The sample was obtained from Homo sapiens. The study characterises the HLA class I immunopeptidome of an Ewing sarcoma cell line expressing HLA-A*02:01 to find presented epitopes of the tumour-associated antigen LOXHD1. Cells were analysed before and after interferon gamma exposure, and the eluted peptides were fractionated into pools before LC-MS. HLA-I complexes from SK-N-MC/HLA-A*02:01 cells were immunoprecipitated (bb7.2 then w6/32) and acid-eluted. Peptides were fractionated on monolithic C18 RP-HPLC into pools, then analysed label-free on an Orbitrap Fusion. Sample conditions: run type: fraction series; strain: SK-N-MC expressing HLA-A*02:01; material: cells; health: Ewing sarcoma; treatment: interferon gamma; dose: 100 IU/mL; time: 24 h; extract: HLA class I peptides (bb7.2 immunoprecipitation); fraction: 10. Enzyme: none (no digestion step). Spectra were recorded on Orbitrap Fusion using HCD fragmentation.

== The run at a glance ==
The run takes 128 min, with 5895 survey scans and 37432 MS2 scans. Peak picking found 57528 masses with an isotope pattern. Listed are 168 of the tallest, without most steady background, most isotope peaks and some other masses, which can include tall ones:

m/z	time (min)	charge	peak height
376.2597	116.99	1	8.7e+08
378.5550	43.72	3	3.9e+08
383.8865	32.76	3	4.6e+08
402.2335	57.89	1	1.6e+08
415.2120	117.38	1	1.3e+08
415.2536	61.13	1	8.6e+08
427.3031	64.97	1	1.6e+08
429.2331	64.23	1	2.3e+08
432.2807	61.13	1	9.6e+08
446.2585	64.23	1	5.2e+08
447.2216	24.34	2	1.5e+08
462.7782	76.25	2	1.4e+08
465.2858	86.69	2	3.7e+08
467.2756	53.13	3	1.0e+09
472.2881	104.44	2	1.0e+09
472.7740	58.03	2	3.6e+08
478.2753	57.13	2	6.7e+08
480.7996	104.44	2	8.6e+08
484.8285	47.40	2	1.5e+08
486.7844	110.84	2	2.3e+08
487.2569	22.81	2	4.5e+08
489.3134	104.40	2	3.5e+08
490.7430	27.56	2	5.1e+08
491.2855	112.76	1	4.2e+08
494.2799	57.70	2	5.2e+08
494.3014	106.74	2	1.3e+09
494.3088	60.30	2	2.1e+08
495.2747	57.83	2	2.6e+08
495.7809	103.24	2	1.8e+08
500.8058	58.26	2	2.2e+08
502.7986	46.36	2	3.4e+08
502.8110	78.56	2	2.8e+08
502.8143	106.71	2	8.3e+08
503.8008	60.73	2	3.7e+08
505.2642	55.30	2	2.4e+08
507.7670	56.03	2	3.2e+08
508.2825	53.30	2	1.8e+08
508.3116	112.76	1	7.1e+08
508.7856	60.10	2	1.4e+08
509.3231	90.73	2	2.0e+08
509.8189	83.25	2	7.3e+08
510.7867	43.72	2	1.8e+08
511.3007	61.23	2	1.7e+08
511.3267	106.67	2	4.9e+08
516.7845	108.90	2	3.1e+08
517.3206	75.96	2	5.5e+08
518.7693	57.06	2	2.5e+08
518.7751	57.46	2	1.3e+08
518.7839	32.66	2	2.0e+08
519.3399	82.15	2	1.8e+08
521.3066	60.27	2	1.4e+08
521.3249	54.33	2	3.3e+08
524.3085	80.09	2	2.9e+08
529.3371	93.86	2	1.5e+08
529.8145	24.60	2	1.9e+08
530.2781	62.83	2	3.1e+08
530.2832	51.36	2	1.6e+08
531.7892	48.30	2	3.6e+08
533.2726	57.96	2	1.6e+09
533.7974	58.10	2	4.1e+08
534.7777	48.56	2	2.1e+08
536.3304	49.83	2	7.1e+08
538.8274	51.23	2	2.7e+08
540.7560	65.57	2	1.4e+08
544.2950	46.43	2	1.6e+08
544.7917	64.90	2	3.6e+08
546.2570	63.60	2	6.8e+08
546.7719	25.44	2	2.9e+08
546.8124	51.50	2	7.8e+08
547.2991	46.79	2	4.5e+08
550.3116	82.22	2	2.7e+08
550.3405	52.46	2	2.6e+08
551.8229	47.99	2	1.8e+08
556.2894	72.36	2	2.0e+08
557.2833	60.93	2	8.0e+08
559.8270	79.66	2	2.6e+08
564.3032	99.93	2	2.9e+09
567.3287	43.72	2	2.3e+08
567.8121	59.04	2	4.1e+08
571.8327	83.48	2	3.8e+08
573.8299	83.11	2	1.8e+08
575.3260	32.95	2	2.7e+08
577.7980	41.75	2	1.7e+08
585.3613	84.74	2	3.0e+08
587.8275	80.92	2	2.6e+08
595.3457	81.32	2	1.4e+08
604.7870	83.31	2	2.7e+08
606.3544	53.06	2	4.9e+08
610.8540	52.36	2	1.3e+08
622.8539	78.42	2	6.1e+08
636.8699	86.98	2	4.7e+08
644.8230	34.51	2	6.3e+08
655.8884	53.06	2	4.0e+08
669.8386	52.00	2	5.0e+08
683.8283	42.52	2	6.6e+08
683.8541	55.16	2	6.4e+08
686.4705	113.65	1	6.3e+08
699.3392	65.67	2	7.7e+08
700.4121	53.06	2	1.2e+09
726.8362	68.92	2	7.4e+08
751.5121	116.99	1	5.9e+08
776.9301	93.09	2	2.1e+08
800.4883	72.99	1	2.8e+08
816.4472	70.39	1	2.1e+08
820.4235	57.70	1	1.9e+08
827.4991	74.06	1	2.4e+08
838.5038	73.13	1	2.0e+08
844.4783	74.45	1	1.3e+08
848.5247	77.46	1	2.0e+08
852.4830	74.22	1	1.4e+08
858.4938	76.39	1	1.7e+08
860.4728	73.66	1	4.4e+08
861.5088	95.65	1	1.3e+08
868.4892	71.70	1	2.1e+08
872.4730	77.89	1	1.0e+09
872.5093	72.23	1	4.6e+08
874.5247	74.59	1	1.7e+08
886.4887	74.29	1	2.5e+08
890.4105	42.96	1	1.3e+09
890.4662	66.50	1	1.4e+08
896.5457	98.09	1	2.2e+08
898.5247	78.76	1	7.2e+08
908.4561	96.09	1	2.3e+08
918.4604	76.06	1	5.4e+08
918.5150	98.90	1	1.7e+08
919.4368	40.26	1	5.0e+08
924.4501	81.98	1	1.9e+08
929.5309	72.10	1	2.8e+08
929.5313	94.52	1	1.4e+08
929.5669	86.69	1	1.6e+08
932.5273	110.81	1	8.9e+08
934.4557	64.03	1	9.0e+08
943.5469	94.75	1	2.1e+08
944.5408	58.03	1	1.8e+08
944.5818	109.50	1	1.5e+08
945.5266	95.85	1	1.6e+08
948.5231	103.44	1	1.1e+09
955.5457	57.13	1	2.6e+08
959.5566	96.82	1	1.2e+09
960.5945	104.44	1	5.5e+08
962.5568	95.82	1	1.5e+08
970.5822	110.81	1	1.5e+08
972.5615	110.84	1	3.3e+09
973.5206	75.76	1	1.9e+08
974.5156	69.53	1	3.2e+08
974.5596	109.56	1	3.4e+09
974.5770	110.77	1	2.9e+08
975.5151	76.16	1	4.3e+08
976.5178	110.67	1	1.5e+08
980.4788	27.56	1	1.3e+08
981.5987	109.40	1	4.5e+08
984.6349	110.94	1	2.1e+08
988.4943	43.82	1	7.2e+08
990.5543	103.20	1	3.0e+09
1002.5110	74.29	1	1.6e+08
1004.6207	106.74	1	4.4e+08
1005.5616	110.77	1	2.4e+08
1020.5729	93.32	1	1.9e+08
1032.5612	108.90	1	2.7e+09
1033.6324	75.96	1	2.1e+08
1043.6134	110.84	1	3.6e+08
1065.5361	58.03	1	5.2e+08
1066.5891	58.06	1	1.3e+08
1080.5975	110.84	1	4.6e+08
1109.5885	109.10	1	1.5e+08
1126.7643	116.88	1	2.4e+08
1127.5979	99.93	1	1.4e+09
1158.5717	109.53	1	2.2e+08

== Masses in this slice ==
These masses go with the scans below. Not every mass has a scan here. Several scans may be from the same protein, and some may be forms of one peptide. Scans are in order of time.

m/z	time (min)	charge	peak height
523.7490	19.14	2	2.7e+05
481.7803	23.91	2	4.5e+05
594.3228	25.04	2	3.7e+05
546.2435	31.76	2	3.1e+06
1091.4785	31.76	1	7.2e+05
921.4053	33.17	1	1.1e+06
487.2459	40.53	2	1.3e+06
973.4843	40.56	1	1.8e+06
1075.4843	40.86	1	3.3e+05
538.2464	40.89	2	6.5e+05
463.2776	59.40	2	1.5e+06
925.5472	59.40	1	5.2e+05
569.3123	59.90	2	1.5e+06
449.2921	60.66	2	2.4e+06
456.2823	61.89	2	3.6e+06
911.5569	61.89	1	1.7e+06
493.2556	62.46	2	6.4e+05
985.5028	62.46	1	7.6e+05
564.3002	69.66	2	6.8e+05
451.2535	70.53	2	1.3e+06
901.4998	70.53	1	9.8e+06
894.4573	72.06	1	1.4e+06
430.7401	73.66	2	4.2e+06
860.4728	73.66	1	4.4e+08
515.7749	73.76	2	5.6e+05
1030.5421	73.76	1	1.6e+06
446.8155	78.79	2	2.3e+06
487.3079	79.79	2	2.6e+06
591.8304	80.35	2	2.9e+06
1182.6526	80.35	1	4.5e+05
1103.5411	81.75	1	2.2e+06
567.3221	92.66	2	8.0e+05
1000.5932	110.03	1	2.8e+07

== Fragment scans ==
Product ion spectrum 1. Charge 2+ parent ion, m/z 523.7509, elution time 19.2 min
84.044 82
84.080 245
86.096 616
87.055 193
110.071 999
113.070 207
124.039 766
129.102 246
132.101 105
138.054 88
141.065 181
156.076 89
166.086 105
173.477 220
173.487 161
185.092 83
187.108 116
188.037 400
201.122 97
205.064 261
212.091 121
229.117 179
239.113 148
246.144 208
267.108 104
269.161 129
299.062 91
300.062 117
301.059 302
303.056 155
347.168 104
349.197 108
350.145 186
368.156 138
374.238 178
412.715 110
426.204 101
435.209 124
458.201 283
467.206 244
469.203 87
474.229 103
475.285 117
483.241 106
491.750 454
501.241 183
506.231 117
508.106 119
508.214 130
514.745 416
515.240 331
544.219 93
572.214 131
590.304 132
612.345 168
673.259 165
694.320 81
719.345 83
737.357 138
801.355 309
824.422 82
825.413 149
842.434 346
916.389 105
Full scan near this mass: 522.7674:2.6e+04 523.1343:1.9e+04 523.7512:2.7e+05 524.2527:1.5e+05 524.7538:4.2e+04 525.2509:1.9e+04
Sequence: GM[+15.9949]TEHTKNL (prob. 0.99)
Fragment assignments: 84.04 imm E-H2O | 84.08 imm K-NH3 | 86.10 imm L/I | 87.06 imm N | 110.07 imm H | 132.10 y1 | 141.07 b2-CH4SO | 205.06 b2 | 229.12 y2-NH3 | 239.11 HT internal | 246.14 y2 | 267.11 EH internal | 350.15 TEH-H2O internal | 368.16 TEH internal | 374.24 y3 | 412.72 y7-H2O++ | 458.20 b8++ | 469.20 TEHT internal | 475.29 y4 | 491.75 parent-CH4SO++ | 508.21 b5-CH4SO | 514.75 parent-H2O++ | 515.24 parent-NH3++ | 544.22 a5 | 572.21 b5 | 612.35 y5 | 673.26 b6 | 737.36 b7-CH4SO | 801.36 b7 | 824.42 y7-H2O | 825.41 y7-NH3 | 842.43 y7

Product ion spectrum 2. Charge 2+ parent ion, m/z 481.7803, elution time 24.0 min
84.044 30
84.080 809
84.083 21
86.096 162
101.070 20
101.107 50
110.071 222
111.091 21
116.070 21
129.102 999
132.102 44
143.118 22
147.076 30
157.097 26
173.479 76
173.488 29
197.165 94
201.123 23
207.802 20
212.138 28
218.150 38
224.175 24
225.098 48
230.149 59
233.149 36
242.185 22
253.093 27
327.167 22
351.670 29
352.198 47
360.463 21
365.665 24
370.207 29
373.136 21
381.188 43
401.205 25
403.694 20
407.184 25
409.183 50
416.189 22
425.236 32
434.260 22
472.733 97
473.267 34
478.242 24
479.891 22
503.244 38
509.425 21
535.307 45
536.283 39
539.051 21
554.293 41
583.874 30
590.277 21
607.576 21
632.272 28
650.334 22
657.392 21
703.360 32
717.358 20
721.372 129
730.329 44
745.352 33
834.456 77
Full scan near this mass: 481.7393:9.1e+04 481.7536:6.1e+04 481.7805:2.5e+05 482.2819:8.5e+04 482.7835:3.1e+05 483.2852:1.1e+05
Sequence: KIADTKSSI (prob. 0.99)
Fragment assignments: 84.08 imm K-NH3 | 86.10 imm L/I | 101.11 a1 | 132.10 y1 | 201.12 y2-H2O | 224.18 b2-H2O | 242.19 b2 | 434.26 y4 | 473.27 parent-NH3++ | 535.31 y5 | 650.33 y6 | 657.39 b6 | 703.36 y7-H2O | 721.37 y7 | 834.46 y8
Probably mixed in: GVDHPSHTL [z=2] - 157.10 b2 | 233.15 y2 | 370.21 y3 | 409.18 b4 | 554.29 y5 | 730.33 b7

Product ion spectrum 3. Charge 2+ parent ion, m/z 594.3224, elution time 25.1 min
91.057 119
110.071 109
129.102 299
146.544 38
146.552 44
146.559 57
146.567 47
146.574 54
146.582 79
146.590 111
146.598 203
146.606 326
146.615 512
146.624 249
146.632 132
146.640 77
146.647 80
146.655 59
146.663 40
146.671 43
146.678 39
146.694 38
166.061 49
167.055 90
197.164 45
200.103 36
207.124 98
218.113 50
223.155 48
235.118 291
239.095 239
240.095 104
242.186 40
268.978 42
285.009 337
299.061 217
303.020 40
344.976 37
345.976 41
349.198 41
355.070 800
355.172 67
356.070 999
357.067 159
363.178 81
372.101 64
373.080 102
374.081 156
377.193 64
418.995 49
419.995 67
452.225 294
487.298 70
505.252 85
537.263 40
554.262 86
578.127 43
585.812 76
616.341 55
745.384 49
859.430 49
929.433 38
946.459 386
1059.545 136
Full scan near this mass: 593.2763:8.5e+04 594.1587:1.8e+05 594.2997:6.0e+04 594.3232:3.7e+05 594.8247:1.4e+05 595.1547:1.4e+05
Sequence: KLSNEEIRQA (prob. 0.90)
Fragment assignments: 200.10 y2-H2O | 218.11 y2 | 242.19 b2 | 487.30 y4 | 585.81 parent-NH3++ | 616.34 y5 | 745.38 y6 | 859.43 y7 | 929.43 y8-NH3 | 946.46 y8 | 1059.55 y9

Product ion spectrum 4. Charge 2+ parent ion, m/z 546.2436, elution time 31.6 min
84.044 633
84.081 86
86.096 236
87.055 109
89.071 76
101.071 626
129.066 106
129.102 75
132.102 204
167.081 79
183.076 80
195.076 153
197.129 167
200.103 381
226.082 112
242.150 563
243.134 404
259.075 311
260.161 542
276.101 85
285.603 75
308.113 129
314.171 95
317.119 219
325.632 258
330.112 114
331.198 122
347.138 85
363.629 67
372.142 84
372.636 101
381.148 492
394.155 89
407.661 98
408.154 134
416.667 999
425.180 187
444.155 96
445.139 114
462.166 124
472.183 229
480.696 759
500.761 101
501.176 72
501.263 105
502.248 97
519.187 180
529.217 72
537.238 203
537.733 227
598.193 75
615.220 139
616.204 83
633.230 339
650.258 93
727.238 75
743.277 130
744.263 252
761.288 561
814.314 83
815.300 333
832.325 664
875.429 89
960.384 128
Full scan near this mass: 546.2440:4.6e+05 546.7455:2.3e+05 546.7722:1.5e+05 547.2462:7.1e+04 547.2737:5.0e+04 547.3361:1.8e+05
Sequence: QM[+15.9949]ADGNQAQL (prob. 0.99)
Fragment assignments: 84.04 imm Q-NH3 | 86.10 imm L/I | 87.06 imm N | 101.07 a1 | 132.10 y1 | 200.10 QA internal | 242.15 y2-H2O | 243.13 y2-NH3 | 259.08 b2-NH3 | 260.16 y2 | 276.10 b2 | 314.17 y3-NH3 | 330.11 b3-NH3 | 331.20 y3 | 347.14 b3 | 444.16 b4-H2O | 445.14 b4-NH3 | 462.17 b4 | 501.18 b5-H2O | 519.19 b5 | 537.24 parent-H2O++ | 537.73 parent-NH3++ | 615.22 b6-H2O | 616.20 b6-NH3 | 633.23 b6 | 743.28 b7-H2O | 744.26 b7-NH3 | 761.29 b7 | 814.31 b8-H2O | 815.30 b8-NH3 | 832.33 b8 | 960.38 b9

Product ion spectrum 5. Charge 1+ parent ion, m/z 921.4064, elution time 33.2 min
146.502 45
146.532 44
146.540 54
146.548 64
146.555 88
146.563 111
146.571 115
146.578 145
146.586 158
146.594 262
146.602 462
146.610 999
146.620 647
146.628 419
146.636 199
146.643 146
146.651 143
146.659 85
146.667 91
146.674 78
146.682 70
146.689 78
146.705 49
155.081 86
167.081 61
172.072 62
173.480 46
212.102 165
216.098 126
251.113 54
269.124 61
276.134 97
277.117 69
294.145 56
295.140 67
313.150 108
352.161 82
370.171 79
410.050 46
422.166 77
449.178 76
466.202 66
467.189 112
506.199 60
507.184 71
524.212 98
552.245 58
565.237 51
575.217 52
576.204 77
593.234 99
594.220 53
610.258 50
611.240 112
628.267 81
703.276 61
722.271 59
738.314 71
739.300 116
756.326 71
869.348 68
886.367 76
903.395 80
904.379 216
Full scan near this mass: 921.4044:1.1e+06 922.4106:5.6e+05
Sequence: GPNTNGSQF (prob. 0.99)
Fragment assignments: 155.08 b2 | 269.12 b3 | 276.13 y2-H2O | 294.15 y2 | 352.16 b4-H2O | 370.17 b4 | 466.20 b5-H2O | 467.19 b5-NH3 | 524.21 b6-NH3 | 552.25 y5 | 610.26 b7-H2O | 611.24 b7-NH3 | 628.27 b7 | 738.31 b8-H2O | 739.30 b8-NH3 | 756.33 b8 | 903.40 parent-H2O | 904.38 parent-NH3

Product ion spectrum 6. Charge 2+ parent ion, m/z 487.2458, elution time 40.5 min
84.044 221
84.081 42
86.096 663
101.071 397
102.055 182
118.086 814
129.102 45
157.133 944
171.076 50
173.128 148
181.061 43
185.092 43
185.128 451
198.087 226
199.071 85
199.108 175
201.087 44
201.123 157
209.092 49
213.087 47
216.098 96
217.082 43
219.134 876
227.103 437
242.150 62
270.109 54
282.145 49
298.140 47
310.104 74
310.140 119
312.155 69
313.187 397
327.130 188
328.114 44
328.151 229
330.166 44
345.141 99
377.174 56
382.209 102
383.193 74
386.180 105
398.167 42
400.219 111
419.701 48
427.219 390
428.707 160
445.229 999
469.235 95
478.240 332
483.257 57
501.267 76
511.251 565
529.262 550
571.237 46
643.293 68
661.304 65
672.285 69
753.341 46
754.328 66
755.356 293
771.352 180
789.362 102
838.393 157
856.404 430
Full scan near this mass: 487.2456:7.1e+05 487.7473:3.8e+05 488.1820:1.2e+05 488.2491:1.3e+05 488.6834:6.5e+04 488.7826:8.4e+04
Sequence: AIQSEPETV (prob. 0.99)
Fragment assignments: 84.04 imm E-H2O | 86.10 imm L/I | 101.07 imm Q | 102.06 imm E | 118.09 y1 | 157.13 a2 | 185.13 b2 | 198.09 QS-H2O internal | 199.07 SE-H2O internal | 199.11 EP-CO internal | 201.12 y2-H2O | 209.09 EP-H2O internal | 216.10 QS internal | 217.08 SE internal | 219.13 y2 | 227.10 EP internal | 242.15 IQ internal | 310.14 PET-H2O internal | 313.19 b3 | 327.13 QSE-H2O internal | 328.15 PET internal | 330.17 y3-H2O | 345.14 QSE internal | 382.21 b4-H2O | 383.19 b4-NH3 | 400.22 b4 | 427.22 y4-H2O | 445.23 y4 | 478.24 parent-H2O++ | 501.27 a5 | 511.25 b5-H2O | 529.26 b5 | 643.29 y6-H2O | 661.30 y6 | 755.36 b7 | 771.35 y7-H2O | 789.36 y7 | 838.39 b8-H2O | 856.40 b8

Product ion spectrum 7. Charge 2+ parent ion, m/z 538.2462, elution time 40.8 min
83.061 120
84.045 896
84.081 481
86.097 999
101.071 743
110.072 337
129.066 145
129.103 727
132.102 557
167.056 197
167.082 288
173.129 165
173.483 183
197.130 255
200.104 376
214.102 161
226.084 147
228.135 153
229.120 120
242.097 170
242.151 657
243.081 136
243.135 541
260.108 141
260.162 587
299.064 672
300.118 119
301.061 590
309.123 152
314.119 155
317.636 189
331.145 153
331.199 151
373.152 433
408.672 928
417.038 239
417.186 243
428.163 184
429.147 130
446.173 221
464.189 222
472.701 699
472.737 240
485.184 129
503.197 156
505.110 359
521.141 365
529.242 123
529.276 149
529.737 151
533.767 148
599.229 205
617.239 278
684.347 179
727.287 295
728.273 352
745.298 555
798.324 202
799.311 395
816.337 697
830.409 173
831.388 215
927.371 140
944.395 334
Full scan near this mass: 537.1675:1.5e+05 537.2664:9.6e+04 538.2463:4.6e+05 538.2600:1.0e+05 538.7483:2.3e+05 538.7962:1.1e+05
Compared with scan 4, the neutral mass is about 15.99 Da lighter. Shared peaks include scan 4's y1, y2 and y3. Moved by the same mass: scan 4's b2 to 260.11, b3 to 331.15, b4 to 446.17, b5 to 503.20, b6 to 617.24.
Sequence: QMADGNQAQL (prob. 0.99)
Fragment assignments: 84.05 imm Q-NH3 | 86.10 imm L/I | 101.07 a1 | 132.10 y1 | 200.10 QA internal | 242.10 b2-H2O | 242.15 y2-H2O | 243.08 b2-NH3 | 243.14 y2-NH3 | 260.11 b2 | 260.16 y2 | 314.12 b3-NH3 | 331.15 b3 | 331.20 y3 | 428.16 b4-H2O | 429.15 b4-NH3 | 446.17 b4 | 485.18 b5-H2O | 503.20 b5 | 529.24 parent-H2O++ | 529.74 parent-NH3++ | 599.23 b6-H2O | 617.24 b6 | 727.29 b7-H2O | 728.27 b7-NH3 | 745.30 b7 | 798.32 b8-H2O | 799.31 b8-NH3 | 816.34 b8 | 927.37 b9-NH3 | 944.40 b9

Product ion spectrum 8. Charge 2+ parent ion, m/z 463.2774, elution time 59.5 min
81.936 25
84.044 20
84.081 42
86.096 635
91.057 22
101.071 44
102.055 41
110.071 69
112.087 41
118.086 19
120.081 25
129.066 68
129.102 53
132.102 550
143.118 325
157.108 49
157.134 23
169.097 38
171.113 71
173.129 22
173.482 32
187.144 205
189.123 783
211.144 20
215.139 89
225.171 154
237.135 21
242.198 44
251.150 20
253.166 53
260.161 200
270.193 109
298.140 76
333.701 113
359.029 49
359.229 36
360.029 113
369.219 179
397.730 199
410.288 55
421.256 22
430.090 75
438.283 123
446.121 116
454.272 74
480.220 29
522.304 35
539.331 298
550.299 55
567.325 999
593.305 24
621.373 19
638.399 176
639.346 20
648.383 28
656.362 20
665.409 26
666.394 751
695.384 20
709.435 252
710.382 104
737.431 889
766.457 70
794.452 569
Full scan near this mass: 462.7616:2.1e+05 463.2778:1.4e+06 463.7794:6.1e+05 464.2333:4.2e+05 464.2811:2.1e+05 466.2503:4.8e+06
Sequence: RLPAEVAGL (prob. 0.99)
Fragment assignments: 84.04 imm E-H2O | 86.10 imm L/I | 101.07 AG-CO internal | 102.06 imm E | 112.09 imm R-NH3 | 129.07 AG internal | 132.10 y1 | 169.10 PA internal | 171.11 y2-H2O | 189.12 y2 | 211.14 LP internal | 242.20 a2 | 253.17 b2-NH3 | 260.16 y3 | 270.19 b2 | 298.14 PAE internal | 333.70 b6++ | 359.23 y4 | 369.22 b7++ | 397.73 b8++ | 410.29 a4 | 421.26 b4-NH3 | 438.28 b4 | 454.27 parent-H2O++ | 539.33 a5 | 550.30 b5-NH3 | 567.33 b5 | 638.40 a6 | 648.38 b6-H2O | 656.36 y7 | 666.39 b6 | 709.44 a7 | 737.43 b7 | 766.46 a8 | 794.45 b8

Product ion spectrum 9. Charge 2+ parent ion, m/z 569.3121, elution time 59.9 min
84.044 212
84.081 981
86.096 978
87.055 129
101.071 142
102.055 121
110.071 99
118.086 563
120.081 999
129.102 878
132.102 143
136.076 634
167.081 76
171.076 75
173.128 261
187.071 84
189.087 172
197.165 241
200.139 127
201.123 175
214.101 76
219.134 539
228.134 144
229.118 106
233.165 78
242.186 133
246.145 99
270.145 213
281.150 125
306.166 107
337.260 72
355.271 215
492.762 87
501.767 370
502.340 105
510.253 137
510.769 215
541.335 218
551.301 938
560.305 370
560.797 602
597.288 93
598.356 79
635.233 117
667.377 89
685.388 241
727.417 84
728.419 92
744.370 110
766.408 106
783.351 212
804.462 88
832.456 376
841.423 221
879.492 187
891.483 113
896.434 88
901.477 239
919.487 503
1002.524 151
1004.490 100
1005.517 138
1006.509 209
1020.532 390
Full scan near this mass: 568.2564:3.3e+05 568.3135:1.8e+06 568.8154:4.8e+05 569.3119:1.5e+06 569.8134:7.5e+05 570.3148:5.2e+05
Sequence: KILGEGSFSTV (prob. 0.99)
Fragment assignments: 84.04 imm E-H2O | 84.08 imm K-NH3 | 86.10 imm L/I | 102.06 imm E | 118.09 y1 | 120.08 imm F | 171.08 ST-H2O internal | 187.07 GE internal | 189.09 ST internal | 201.12 y2-H2O | 219.13 y2 | 242.19 b2 | 306.17 y3 | 337.26 b3-H2O | 355.27 b3 | 501.77 b10-H2O++ | 510.77 b10++ | 541.34 b5 | 560.31 parent-H2O++ | 560.80 parent-NH3++ | 597.29 y6 | 598.36 b6 | 667.38 b7-H2O | 685.39 b7 | 783.35 y8 | 804.46 a8 | 832.46 b8 | 896.43 y9 | 901.48 b9-H2O | 919.49 b9 | 1002.52 b10-H2O | 1020.53 b10

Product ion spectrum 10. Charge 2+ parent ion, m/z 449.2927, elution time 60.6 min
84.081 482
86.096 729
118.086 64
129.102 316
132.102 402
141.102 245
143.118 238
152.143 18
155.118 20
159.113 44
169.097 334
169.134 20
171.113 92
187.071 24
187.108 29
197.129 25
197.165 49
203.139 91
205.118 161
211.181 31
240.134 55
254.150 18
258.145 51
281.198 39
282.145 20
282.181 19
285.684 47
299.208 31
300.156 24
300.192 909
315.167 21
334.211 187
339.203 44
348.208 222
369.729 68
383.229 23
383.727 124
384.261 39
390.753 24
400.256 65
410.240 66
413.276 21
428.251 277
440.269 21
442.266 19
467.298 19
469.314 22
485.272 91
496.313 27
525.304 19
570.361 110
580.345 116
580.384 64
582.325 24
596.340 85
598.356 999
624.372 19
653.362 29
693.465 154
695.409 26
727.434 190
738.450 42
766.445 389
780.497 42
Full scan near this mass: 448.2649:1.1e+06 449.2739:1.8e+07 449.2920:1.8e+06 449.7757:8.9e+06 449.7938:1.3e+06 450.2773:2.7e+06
Sequence: KLAAPVISV (prob. 0.55); KQLPILSV (prob. 0.40)
The evidence is split between these peptides.
Fragment assignments, assuming the first: 84.08 imm K-NH3 | 86.10 imm L/I | 118.09 y1 | 187.11 y2-H2O | 205.12 y2 | 240.13 AAP internal | 282.18 b6-NH3++ | 300.19 y3-H2O | 339.20 AAPV internal | 384.26 b4 | 390.75 b8++ | 496.31 y5-H2O | 580.38 b6 | 693.47 b7 | 780.50 b8

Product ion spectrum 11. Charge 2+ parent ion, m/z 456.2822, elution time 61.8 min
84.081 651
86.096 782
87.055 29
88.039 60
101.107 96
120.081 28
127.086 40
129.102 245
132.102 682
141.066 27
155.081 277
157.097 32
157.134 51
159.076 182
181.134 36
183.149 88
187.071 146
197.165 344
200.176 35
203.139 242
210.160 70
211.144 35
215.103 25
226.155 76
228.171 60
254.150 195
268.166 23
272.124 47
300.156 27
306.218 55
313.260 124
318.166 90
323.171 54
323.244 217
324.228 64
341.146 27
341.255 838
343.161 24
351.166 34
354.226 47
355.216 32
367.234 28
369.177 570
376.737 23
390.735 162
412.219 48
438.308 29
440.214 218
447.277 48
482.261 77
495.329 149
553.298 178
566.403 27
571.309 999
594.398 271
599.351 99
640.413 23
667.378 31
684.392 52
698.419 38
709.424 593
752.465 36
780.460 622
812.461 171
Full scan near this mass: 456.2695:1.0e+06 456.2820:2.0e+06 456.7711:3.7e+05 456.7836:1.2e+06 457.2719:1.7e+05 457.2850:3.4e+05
Sequence: KVLPGVDAL (prob. 0.99)
Fragment assignments: 84.08 imm K-NH3 | 86.10 imm L/I | 88.04 imm D | 101.11 a1 | 127.09 PG-CO internal | 129.10 GV-CO internal | 132.10 y1 | 155.08 PG internal | 157.10 GV internal | 159.08 DA-CO internal | 187.07 DA internal | 200.18 a2 | 203.14 y2 | 210.16 b2-H2O | 211.14 b2-NH3 | 215.10 VD internal | 228.17 b2 | 254.15 PGV internal | 268.17 LPG internal | 272.12 GVD internal | 300.16 y3-H2O | 313.26 a3 | 318.17 y3 | 323.24 b3-H2O | 324.23 b3-NH3 | 341.26 b3 | 343.16 GVDA internal | 355.22 b7++ | 367.23 VLPG internal | 369.18 PGVD internal | 390.74 b8++ | 438.31 b4 | 440.21 PGVDA internal | 447.28 parent-H2O++ | 495.33 b5 | 553.30 y6-H2O | 566.40 a6 | 571.31 y6 | 594.40 b6 | 684.39 y7 | 709.42 b7 | 752.47 a8 | 780.46 b8

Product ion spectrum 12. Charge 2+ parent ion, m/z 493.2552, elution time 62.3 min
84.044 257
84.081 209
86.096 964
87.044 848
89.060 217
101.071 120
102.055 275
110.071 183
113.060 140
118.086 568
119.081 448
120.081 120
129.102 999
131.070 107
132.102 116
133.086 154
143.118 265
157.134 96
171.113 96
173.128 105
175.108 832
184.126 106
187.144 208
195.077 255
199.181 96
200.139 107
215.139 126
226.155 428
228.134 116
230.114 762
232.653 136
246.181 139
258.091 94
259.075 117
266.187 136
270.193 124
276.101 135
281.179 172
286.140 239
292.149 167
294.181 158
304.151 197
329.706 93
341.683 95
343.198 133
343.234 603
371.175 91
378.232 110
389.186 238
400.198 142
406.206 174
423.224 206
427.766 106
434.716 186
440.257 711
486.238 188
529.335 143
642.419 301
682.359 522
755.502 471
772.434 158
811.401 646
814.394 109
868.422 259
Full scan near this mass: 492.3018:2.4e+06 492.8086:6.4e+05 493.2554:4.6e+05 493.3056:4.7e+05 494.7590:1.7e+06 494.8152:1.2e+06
Sequence: QM[+15.9949]LPPVEGV (prob. 0.99)
Fragment assignments: 84.04 imm E-H2O | 86.10 imm L/I | 101.07 a1 | 102.06 imm E | 118.09 y1 | 175.11 y2 | 258.09 b2-H2O | 259.08 b2-NH3 | 276.10 b2 | 286.14 y3-H2O | 294.18 PPV internal | 304.15 y3 | 371.18 b3-H2O | 389.19 b3 | 423.22 PPVE internal | 486.24 b4 | 682.36 b6 | 811.40 b7 | 868.42 b8
Probably mixed in: TQILSVPKV [z=2] - 230.11 b2 | 246.18 y2 | 343.20 b3 | 343.23 y3 | 529.34 y5 | 642.42 y6 | 755.50 y7

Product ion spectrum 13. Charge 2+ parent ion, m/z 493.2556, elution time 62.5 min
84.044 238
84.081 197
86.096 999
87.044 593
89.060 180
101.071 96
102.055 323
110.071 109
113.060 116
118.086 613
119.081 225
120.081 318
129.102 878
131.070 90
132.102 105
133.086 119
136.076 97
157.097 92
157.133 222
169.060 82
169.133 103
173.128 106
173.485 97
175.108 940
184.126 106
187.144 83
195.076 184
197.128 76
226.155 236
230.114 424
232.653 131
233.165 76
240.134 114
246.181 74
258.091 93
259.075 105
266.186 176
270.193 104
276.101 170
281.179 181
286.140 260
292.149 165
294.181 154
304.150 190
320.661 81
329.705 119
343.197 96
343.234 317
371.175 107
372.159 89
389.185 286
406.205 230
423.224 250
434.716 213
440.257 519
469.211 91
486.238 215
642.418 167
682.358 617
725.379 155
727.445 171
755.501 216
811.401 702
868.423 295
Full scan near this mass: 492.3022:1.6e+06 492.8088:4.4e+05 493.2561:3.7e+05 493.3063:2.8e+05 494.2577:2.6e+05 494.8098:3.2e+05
Same precursor as scan 12 and at about the same time. Recurring here: that scan's b3, b4, b6, b7, b8, y1, y2 and y3.
Sequence: QM[+15.9949]LPPVEGV (prob. 0.99)
Fragment assignments: 84.04 imm E-H2O | 86.10 imm L/I | 101.07 a1 | 102.06 imm E | 118.09 y1 | 157.10 y2-H2O | 175.11 y2 | 258.09 b2-H2O | 259.08 b2-NH3 | 276.10 b2 | 286.14 y3-H2O | 294.18 PPV internal | 304.15 y3 | 371.18 b3-H2O | 372.16 b3-NH3 | 389.19 b3 | 423.22 PPVE internal | 469.21 b4-NH3 | 486.24 b4 | 682.36 b6 | 811.40 b7 | 868.42 b8
Probably mixed in: TQILSVPKV [z=2] - 230.11 b2 | 246.18 y2 | 343.20 b3 | 343.23 y3 | 642.42 y6 | 755.50 y7

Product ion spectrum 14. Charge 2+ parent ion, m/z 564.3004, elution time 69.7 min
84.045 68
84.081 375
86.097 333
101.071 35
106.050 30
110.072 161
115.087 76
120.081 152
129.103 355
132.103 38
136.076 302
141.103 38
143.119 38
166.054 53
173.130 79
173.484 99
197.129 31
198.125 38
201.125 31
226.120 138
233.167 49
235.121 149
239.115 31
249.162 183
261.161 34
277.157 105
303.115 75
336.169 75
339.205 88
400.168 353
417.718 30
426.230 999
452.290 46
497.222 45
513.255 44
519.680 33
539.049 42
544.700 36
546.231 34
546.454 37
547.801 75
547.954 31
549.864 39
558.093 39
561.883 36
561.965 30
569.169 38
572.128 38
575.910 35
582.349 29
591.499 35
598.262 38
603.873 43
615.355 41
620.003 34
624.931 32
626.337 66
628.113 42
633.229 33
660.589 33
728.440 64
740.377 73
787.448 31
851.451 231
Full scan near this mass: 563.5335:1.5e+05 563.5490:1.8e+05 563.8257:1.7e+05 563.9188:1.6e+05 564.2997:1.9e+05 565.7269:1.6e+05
Sequence: YLPQLIPHM[+15.9949] (prob. 0.99)
Fragment assignments: 84.05 imm Q-NH3 | 86.10 imm L/I | 101.07 imm Q | 110.07 imm H | 136.08 imm Y | 166.05 y1 | 198.13 PQ-CO internal | 226.12 PQ internal | 235.12 PH internal | 239.12 y2-CH4SO | 249.16 a2 | 277.16 b2 | 303.12 y2 | 336.17 y3-CH4SO | 339.21 LPQ internal | 400.17 y3 | 417.72 y7-NH3++ | 426.23 y7++ | 452.29 LPQL internal | 513.26 y4 | 615.36 b5 | 626.34 y5 | 728.44 b6 | 787.45 y7-CH4SO | 851.45 y7

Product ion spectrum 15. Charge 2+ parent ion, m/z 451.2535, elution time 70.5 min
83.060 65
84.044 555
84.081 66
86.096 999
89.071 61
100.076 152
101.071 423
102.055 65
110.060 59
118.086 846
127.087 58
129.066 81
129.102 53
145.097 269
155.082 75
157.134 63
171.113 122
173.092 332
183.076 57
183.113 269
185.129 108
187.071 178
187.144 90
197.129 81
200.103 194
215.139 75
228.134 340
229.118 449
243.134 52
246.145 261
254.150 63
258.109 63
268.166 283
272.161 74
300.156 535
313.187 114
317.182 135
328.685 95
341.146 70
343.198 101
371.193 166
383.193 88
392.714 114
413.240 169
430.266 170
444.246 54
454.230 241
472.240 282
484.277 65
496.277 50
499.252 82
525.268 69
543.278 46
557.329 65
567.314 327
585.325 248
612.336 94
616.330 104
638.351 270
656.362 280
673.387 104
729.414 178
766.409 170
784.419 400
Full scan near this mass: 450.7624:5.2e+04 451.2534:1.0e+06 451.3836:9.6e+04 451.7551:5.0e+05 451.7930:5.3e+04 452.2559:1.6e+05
Sequence: ATIGELAQV (prob. 0.99)
Fragment assignments: 84.04 imm E-H2O | 86.10 imm L/I | 100.08 y1-H2O | 101.07 imm Q | 102.06 imm E | 118.09 y1 | 145.10 a2 | 155.08 b2-H2O | 157.13 LA-CO internal | 171.11 IG internal | 173.09 b2 | 185.13 LA internal | 187.07 GE internal | 187.14 TI-CO internal | 197.13 TI-H2O internal | 200.10 AQ internal | 215.14 TI internal | 228.13 y2-H2O | 229.12 y2-NH3 | 243.13 EL internal | 246.15 y2 | 254.15 TIG-H2O internal | 268.17 b3-H2O | 272.16 TIG internal | 300.16 y3-NH3 | 313.19 LAQ internal | 317.18 y3 | 343.20 b4 | 371.19 GELA internal | 413.24 y4-NH3 | 430.27 y4 | 444.25 a5 | 454.23 b5-H2O | 472.24 b5 | 557.33 a6 | 567.31 b6-H2O | 585.33 b6 | 616.33 y6 | 638.35 b7-H2O | 656.36 b7 | 729.41 y7 | 766.41 b8-H2O | 784.42 b8

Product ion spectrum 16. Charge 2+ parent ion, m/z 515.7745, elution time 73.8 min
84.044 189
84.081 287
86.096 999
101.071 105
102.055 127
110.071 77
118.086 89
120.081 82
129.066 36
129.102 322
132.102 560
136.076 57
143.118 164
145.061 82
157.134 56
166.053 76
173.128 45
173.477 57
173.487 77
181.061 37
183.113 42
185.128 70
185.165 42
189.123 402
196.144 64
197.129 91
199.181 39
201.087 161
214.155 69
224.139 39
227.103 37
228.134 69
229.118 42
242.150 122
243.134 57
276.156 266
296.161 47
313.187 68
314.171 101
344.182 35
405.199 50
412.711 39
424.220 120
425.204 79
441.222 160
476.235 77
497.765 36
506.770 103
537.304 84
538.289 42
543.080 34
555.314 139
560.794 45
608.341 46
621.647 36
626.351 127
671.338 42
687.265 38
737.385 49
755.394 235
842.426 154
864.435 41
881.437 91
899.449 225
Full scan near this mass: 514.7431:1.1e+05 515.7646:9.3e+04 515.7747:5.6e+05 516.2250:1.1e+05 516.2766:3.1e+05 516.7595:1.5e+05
Sequence: QLAEIAESGL (prob. 0.99)
Fragment assignments: 84.04 imm E-H2O | 86.10 imm L/I | 101.07 a1 | 102.06 imm E | 132.10 y1 | 145.06 SG internal | 157.13 LA-CO internal | 185.13 LA internal | 189.12 y2 | 201.09 AE internal | 214.16 a2 | 224.14 b2-H2O | 242.15 b2 | 243.13 EI internal | 276.16 y3 | 296.16 b3-NH3 | 313.19 b3 | 314.17 LAE internal | 405.20 y4 | 424.22 b4-H2O | 425.20 b4-NH3 | 476.24 y5 | 506.77 parent-H2O++ | 537.30 b5-H2O | 538.29 b5-NH3 | 555.31 b5 | 608.34 b6-H2O | 626.35 b6 | 737.39 b7-H2O | 755.39 b7 | 842.43 b8 | 881.44 b9-H2O | 899.45 b9

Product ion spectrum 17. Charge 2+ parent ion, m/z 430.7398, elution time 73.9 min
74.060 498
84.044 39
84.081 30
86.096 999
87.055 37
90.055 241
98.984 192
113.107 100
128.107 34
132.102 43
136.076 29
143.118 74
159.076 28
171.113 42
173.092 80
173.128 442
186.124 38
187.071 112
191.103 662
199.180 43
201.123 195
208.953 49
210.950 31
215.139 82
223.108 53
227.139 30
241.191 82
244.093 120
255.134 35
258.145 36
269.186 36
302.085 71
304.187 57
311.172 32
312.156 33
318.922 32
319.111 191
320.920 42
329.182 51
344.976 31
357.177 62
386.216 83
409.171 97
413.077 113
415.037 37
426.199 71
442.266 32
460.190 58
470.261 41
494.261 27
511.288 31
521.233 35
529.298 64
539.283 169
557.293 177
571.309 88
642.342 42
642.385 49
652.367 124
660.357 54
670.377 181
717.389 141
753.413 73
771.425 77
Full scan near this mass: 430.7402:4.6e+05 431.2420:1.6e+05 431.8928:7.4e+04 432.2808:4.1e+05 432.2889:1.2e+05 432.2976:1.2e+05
Sequence: SLGEGLITA (prob. 0.98)
Fragment assignments: 74.06 imm T | 84.04 imm E-H2O | 86.10 imm L/I | 90.06 y1 | 143.12 LG-CO internal | 159.08 GE-CO internal | 171.11 LG internal | 173.09 y2-H2O | 173.13 a2 | 187.07 GE internal | 191.10 y2 | 201.12 b2 | 215.14 IT internal | 244.09 GEG internal | 258.15 b3 | 304.19 y3 | 357.18 LGEG internal | 426.20 b5-H2O | 529.30 a6 | 539.28 b6-H2O | 557.29 b6 | 642.34 y7-H2O | 642.39 a7 | 652.37 b7-H2O | 660.36 y7 | 670.38 b7 | 753.41 b8-H2O | 771.43 b8

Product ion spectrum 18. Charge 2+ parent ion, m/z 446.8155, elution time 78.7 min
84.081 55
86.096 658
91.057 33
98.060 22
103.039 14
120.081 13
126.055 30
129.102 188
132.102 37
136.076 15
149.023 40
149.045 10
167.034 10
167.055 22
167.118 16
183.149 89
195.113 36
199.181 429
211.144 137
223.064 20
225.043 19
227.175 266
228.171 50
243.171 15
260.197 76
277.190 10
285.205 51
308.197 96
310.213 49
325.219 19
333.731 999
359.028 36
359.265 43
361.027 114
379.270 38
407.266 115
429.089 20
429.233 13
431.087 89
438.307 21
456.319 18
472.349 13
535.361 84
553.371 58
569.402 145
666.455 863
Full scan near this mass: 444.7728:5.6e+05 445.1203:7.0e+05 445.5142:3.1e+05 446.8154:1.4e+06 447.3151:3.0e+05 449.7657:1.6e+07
Sequence: LLPPIVKL (prob. 0.95)
Fragment assignments: 84.08 imm K-NH3 | 86.10 imm L/I | 132.10 y1 | 167.12 PP-CO internal | 183.15 LP-CO internal | 195.11 PP internal | 199.18 a2 | 211.14 LP internal | 227.18 b2 | 228.17 VK internal | 243.17 y2-NH3 | 260.20 y2 | 285.21 y5++ | 308.20 LPP internal | 310.21 PIV internal | 325.22 y6-NH3++ | 333.73 y6++ | 359.27 y3 | 407.27 PPIV internal | 438.31 PIVK internal | 472.35 y4 | 535.36 PPIVK internal | 569.40 y5 | 666.46 y6

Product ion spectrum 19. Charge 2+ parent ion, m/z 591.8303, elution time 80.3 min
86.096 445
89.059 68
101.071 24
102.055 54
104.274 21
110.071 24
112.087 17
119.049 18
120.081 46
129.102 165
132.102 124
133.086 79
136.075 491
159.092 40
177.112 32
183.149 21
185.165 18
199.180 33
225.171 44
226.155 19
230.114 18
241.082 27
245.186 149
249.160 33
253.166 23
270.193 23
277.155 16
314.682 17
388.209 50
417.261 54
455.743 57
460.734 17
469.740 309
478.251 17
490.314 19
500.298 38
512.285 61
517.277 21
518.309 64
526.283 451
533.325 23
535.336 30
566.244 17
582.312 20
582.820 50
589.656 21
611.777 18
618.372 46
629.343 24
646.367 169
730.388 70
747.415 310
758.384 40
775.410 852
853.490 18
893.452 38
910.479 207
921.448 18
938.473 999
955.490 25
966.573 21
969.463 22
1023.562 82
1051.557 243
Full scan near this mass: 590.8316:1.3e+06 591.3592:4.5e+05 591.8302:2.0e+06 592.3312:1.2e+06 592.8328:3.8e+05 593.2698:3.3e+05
Sequence: RLFTQEYIL (prob. 0.99)
Fragment assignments: 86.10 imm L/I | 101.07 imm Q | 102.06 imm E | 112.09 imm R-NH3 | 120.08 imm F | 132.10 y1 | 136.08 imm Y | 230.11 TQ internal | 245.19 y2 | 249.16 YI-CO internal | 253.17 b2-NH3 | 270.19 b2 | 277.16 YI internal | 314.68 b5-H2O++ | 388.21 b6++ | 417.26 b3 | 460.73 b7-H2O++ | 469.74 b7++ | 490.31 a4 | 500.30 b4-H2O | 517.28 b8-H2O++ | 518.31 b4 | 526.28 b8++ | 582.82 parent-H2O++ | 618.37 a5 | 629.34 b5-NH3 | 646.37 b5 | 747.42 a6 | 758.38 b6-NH3 | 775.41 b6 | 910.48 a7 | 921.45 b7-NH3 | 938.47 b7 | 1023.56 a8 | 1051.56 b8

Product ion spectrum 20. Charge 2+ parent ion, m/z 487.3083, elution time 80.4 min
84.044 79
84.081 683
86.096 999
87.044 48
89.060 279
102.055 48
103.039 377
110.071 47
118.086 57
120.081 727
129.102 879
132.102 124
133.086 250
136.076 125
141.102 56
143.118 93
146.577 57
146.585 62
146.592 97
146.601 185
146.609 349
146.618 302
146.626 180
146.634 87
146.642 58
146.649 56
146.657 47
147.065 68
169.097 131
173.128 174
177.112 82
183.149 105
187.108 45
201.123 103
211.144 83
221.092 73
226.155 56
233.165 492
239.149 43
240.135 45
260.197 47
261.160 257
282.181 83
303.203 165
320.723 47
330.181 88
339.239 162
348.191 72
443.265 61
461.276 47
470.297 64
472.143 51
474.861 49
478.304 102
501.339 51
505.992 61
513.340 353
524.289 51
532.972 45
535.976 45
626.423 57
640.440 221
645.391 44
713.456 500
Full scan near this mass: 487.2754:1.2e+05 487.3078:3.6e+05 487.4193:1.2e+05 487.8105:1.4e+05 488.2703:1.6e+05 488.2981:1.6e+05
Sequence: FLSLPLKGV (prob. 0.99)
Fragment assignments: 84.08 imm K-NH3 | 86.10 imm L/I | 118.09 y1 | 120.08 imm F | 233.17 a2 | 261.16 b2 | 303.20 y3 | 330.18 b3-H2O | 339.24 PLK internal | 348.19 b3 | 443.27 b4-H2O | 461.28 b4 | 478.30 parent-H2O++ | 513.34 y5 | 626.42 y6 | 713.46 y7

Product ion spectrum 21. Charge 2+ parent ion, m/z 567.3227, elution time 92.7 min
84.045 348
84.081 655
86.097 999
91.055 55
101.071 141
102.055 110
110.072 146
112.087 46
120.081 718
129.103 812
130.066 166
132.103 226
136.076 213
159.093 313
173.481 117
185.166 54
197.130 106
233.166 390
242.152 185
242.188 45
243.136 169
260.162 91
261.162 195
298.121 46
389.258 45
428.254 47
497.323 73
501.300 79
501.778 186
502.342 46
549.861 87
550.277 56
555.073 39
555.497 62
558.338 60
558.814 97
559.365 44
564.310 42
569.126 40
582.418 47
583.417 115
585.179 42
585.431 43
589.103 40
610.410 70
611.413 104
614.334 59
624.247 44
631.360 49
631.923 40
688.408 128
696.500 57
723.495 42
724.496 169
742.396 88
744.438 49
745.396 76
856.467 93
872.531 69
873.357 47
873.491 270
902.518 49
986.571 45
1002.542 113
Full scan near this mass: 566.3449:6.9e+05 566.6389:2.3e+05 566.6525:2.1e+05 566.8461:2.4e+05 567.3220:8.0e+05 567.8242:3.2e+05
Sequence: FLKLGEWQL (prob. 0.99)
Fragment assignments: 84.05 imm E-H2O | 84.08 imm K-NH3 | 86.10 imm L/I | 101.07 imm Q | 102.06 imm E | 120.08 imm F | 132.10 y1 | 159.09 imm W | 233.17 a2 | 242.15 y2-H2O | 242.19 LK internal | 243.14 y2-NH3 | 260.16 y2 | 261.16 b2 | 389.26 b3 | 428.25 KLGE internal | 501.78 b8++ | 502.34 b4 | 558.81 parent-NH3++ | 559.37 b5 | 688.41 b6 | 745.40 y6 | 873.49 y7 | 986.57 y8 | 1002.54 b8

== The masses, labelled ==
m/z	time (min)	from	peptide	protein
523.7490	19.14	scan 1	GM[+15.9949]TEHTKNL	PICK1
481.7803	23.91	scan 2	KIADTKSSI	DAAM2 (or a close relative)
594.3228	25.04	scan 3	KLSNEEIRQA	DAAM2
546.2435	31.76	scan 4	QM[+15.9949]ADGNQAQL	PTBP1
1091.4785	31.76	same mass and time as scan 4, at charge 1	QM[+15.9949]ADGNQAQL	PTBP1
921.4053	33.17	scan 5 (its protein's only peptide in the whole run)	GPNTNGSQF	PPIF (or a close relative) (rests on one peptide)
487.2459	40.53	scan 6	AIQSEPETV	ZSWIM6
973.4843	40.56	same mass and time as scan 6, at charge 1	AIQSEPETV	ZSWIM6
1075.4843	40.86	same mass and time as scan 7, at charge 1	QMADGNQAQL	PTBP1
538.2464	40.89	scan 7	QMADGNQAQL	PTBP1
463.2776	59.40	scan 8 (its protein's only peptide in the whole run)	RLPAEVAGL	POMT2 (rests on one peptide)
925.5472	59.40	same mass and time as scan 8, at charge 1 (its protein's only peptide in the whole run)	RLPAEVAGL	POMT2 (rests on one peptide)
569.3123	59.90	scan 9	KILGEGSFSTV	PDPK1 (or a close relative)
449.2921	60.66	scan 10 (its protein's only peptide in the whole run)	KLAAPVISV (uncertain)	MARCHF6, if the peptide is right (rests on one peptide)
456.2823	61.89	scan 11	KVLPGVDAL	PGK1
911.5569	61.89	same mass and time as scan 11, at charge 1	KVLPGVDAL	PGK1
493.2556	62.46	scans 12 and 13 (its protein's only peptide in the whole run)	QM[+15.9949]LPPVEGV	TBX18 (rests on one peptide)
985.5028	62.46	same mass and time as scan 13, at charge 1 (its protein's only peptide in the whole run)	QM[+15.9949]LPPVEGV	TBX18 (rests on one peptide)
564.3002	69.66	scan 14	YLPQLIPHM[+15.9949]	MTOR
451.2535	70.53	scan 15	ATIGELAQV	MTOR
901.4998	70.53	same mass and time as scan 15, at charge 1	ATIGELAQV	MTOR
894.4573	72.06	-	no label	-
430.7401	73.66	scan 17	SLGEGLITA	RANGAP1
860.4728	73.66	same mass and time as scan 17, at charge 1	SLGEGLITA	RANGAP1
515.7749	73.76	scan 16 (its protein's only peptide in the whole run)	QLAEIAESGL	ITK (rests on one peptide)
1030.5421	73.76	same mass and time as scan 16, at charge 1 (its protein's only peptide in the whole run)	QLAEIAESGL	ITK (rests on one peptide)
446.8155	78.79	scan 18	LLPPIVKL	MTOR
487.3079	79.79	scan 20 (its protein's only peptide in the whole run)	FLSLPLKGV	DNAAF4 (rests on one peptide)
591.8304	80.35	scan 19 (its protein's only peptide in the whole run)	RLFTQEYIL	CMIP (rests on one peptide)
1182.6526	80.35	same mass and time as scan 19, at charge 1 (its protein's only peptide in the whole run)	RLFTQEYIL	CMIP (rests on one peptide)
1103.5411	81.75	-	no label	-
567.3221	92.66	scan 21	FLKLGEWQL	MTOR
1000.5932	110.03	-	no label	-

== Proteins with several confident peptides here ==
- Scans 2 and 3: 2 peptides of Disheveled-associated activator of morphogenesis 2 (DAAM2, Q86T65). These scans cover residues 689-698 and 827-835 of its 1068 residues. 1 of the peptides could also come from a close relative.
- Scans 14, 15, 18 and 21: 4 peptides of Serine/threonine-protein kinase mTOR (MTOR, P42345). These scans cover residues 800-808, 1070-1078, 1114-1121 and 1751-1759 of its 2549 residues.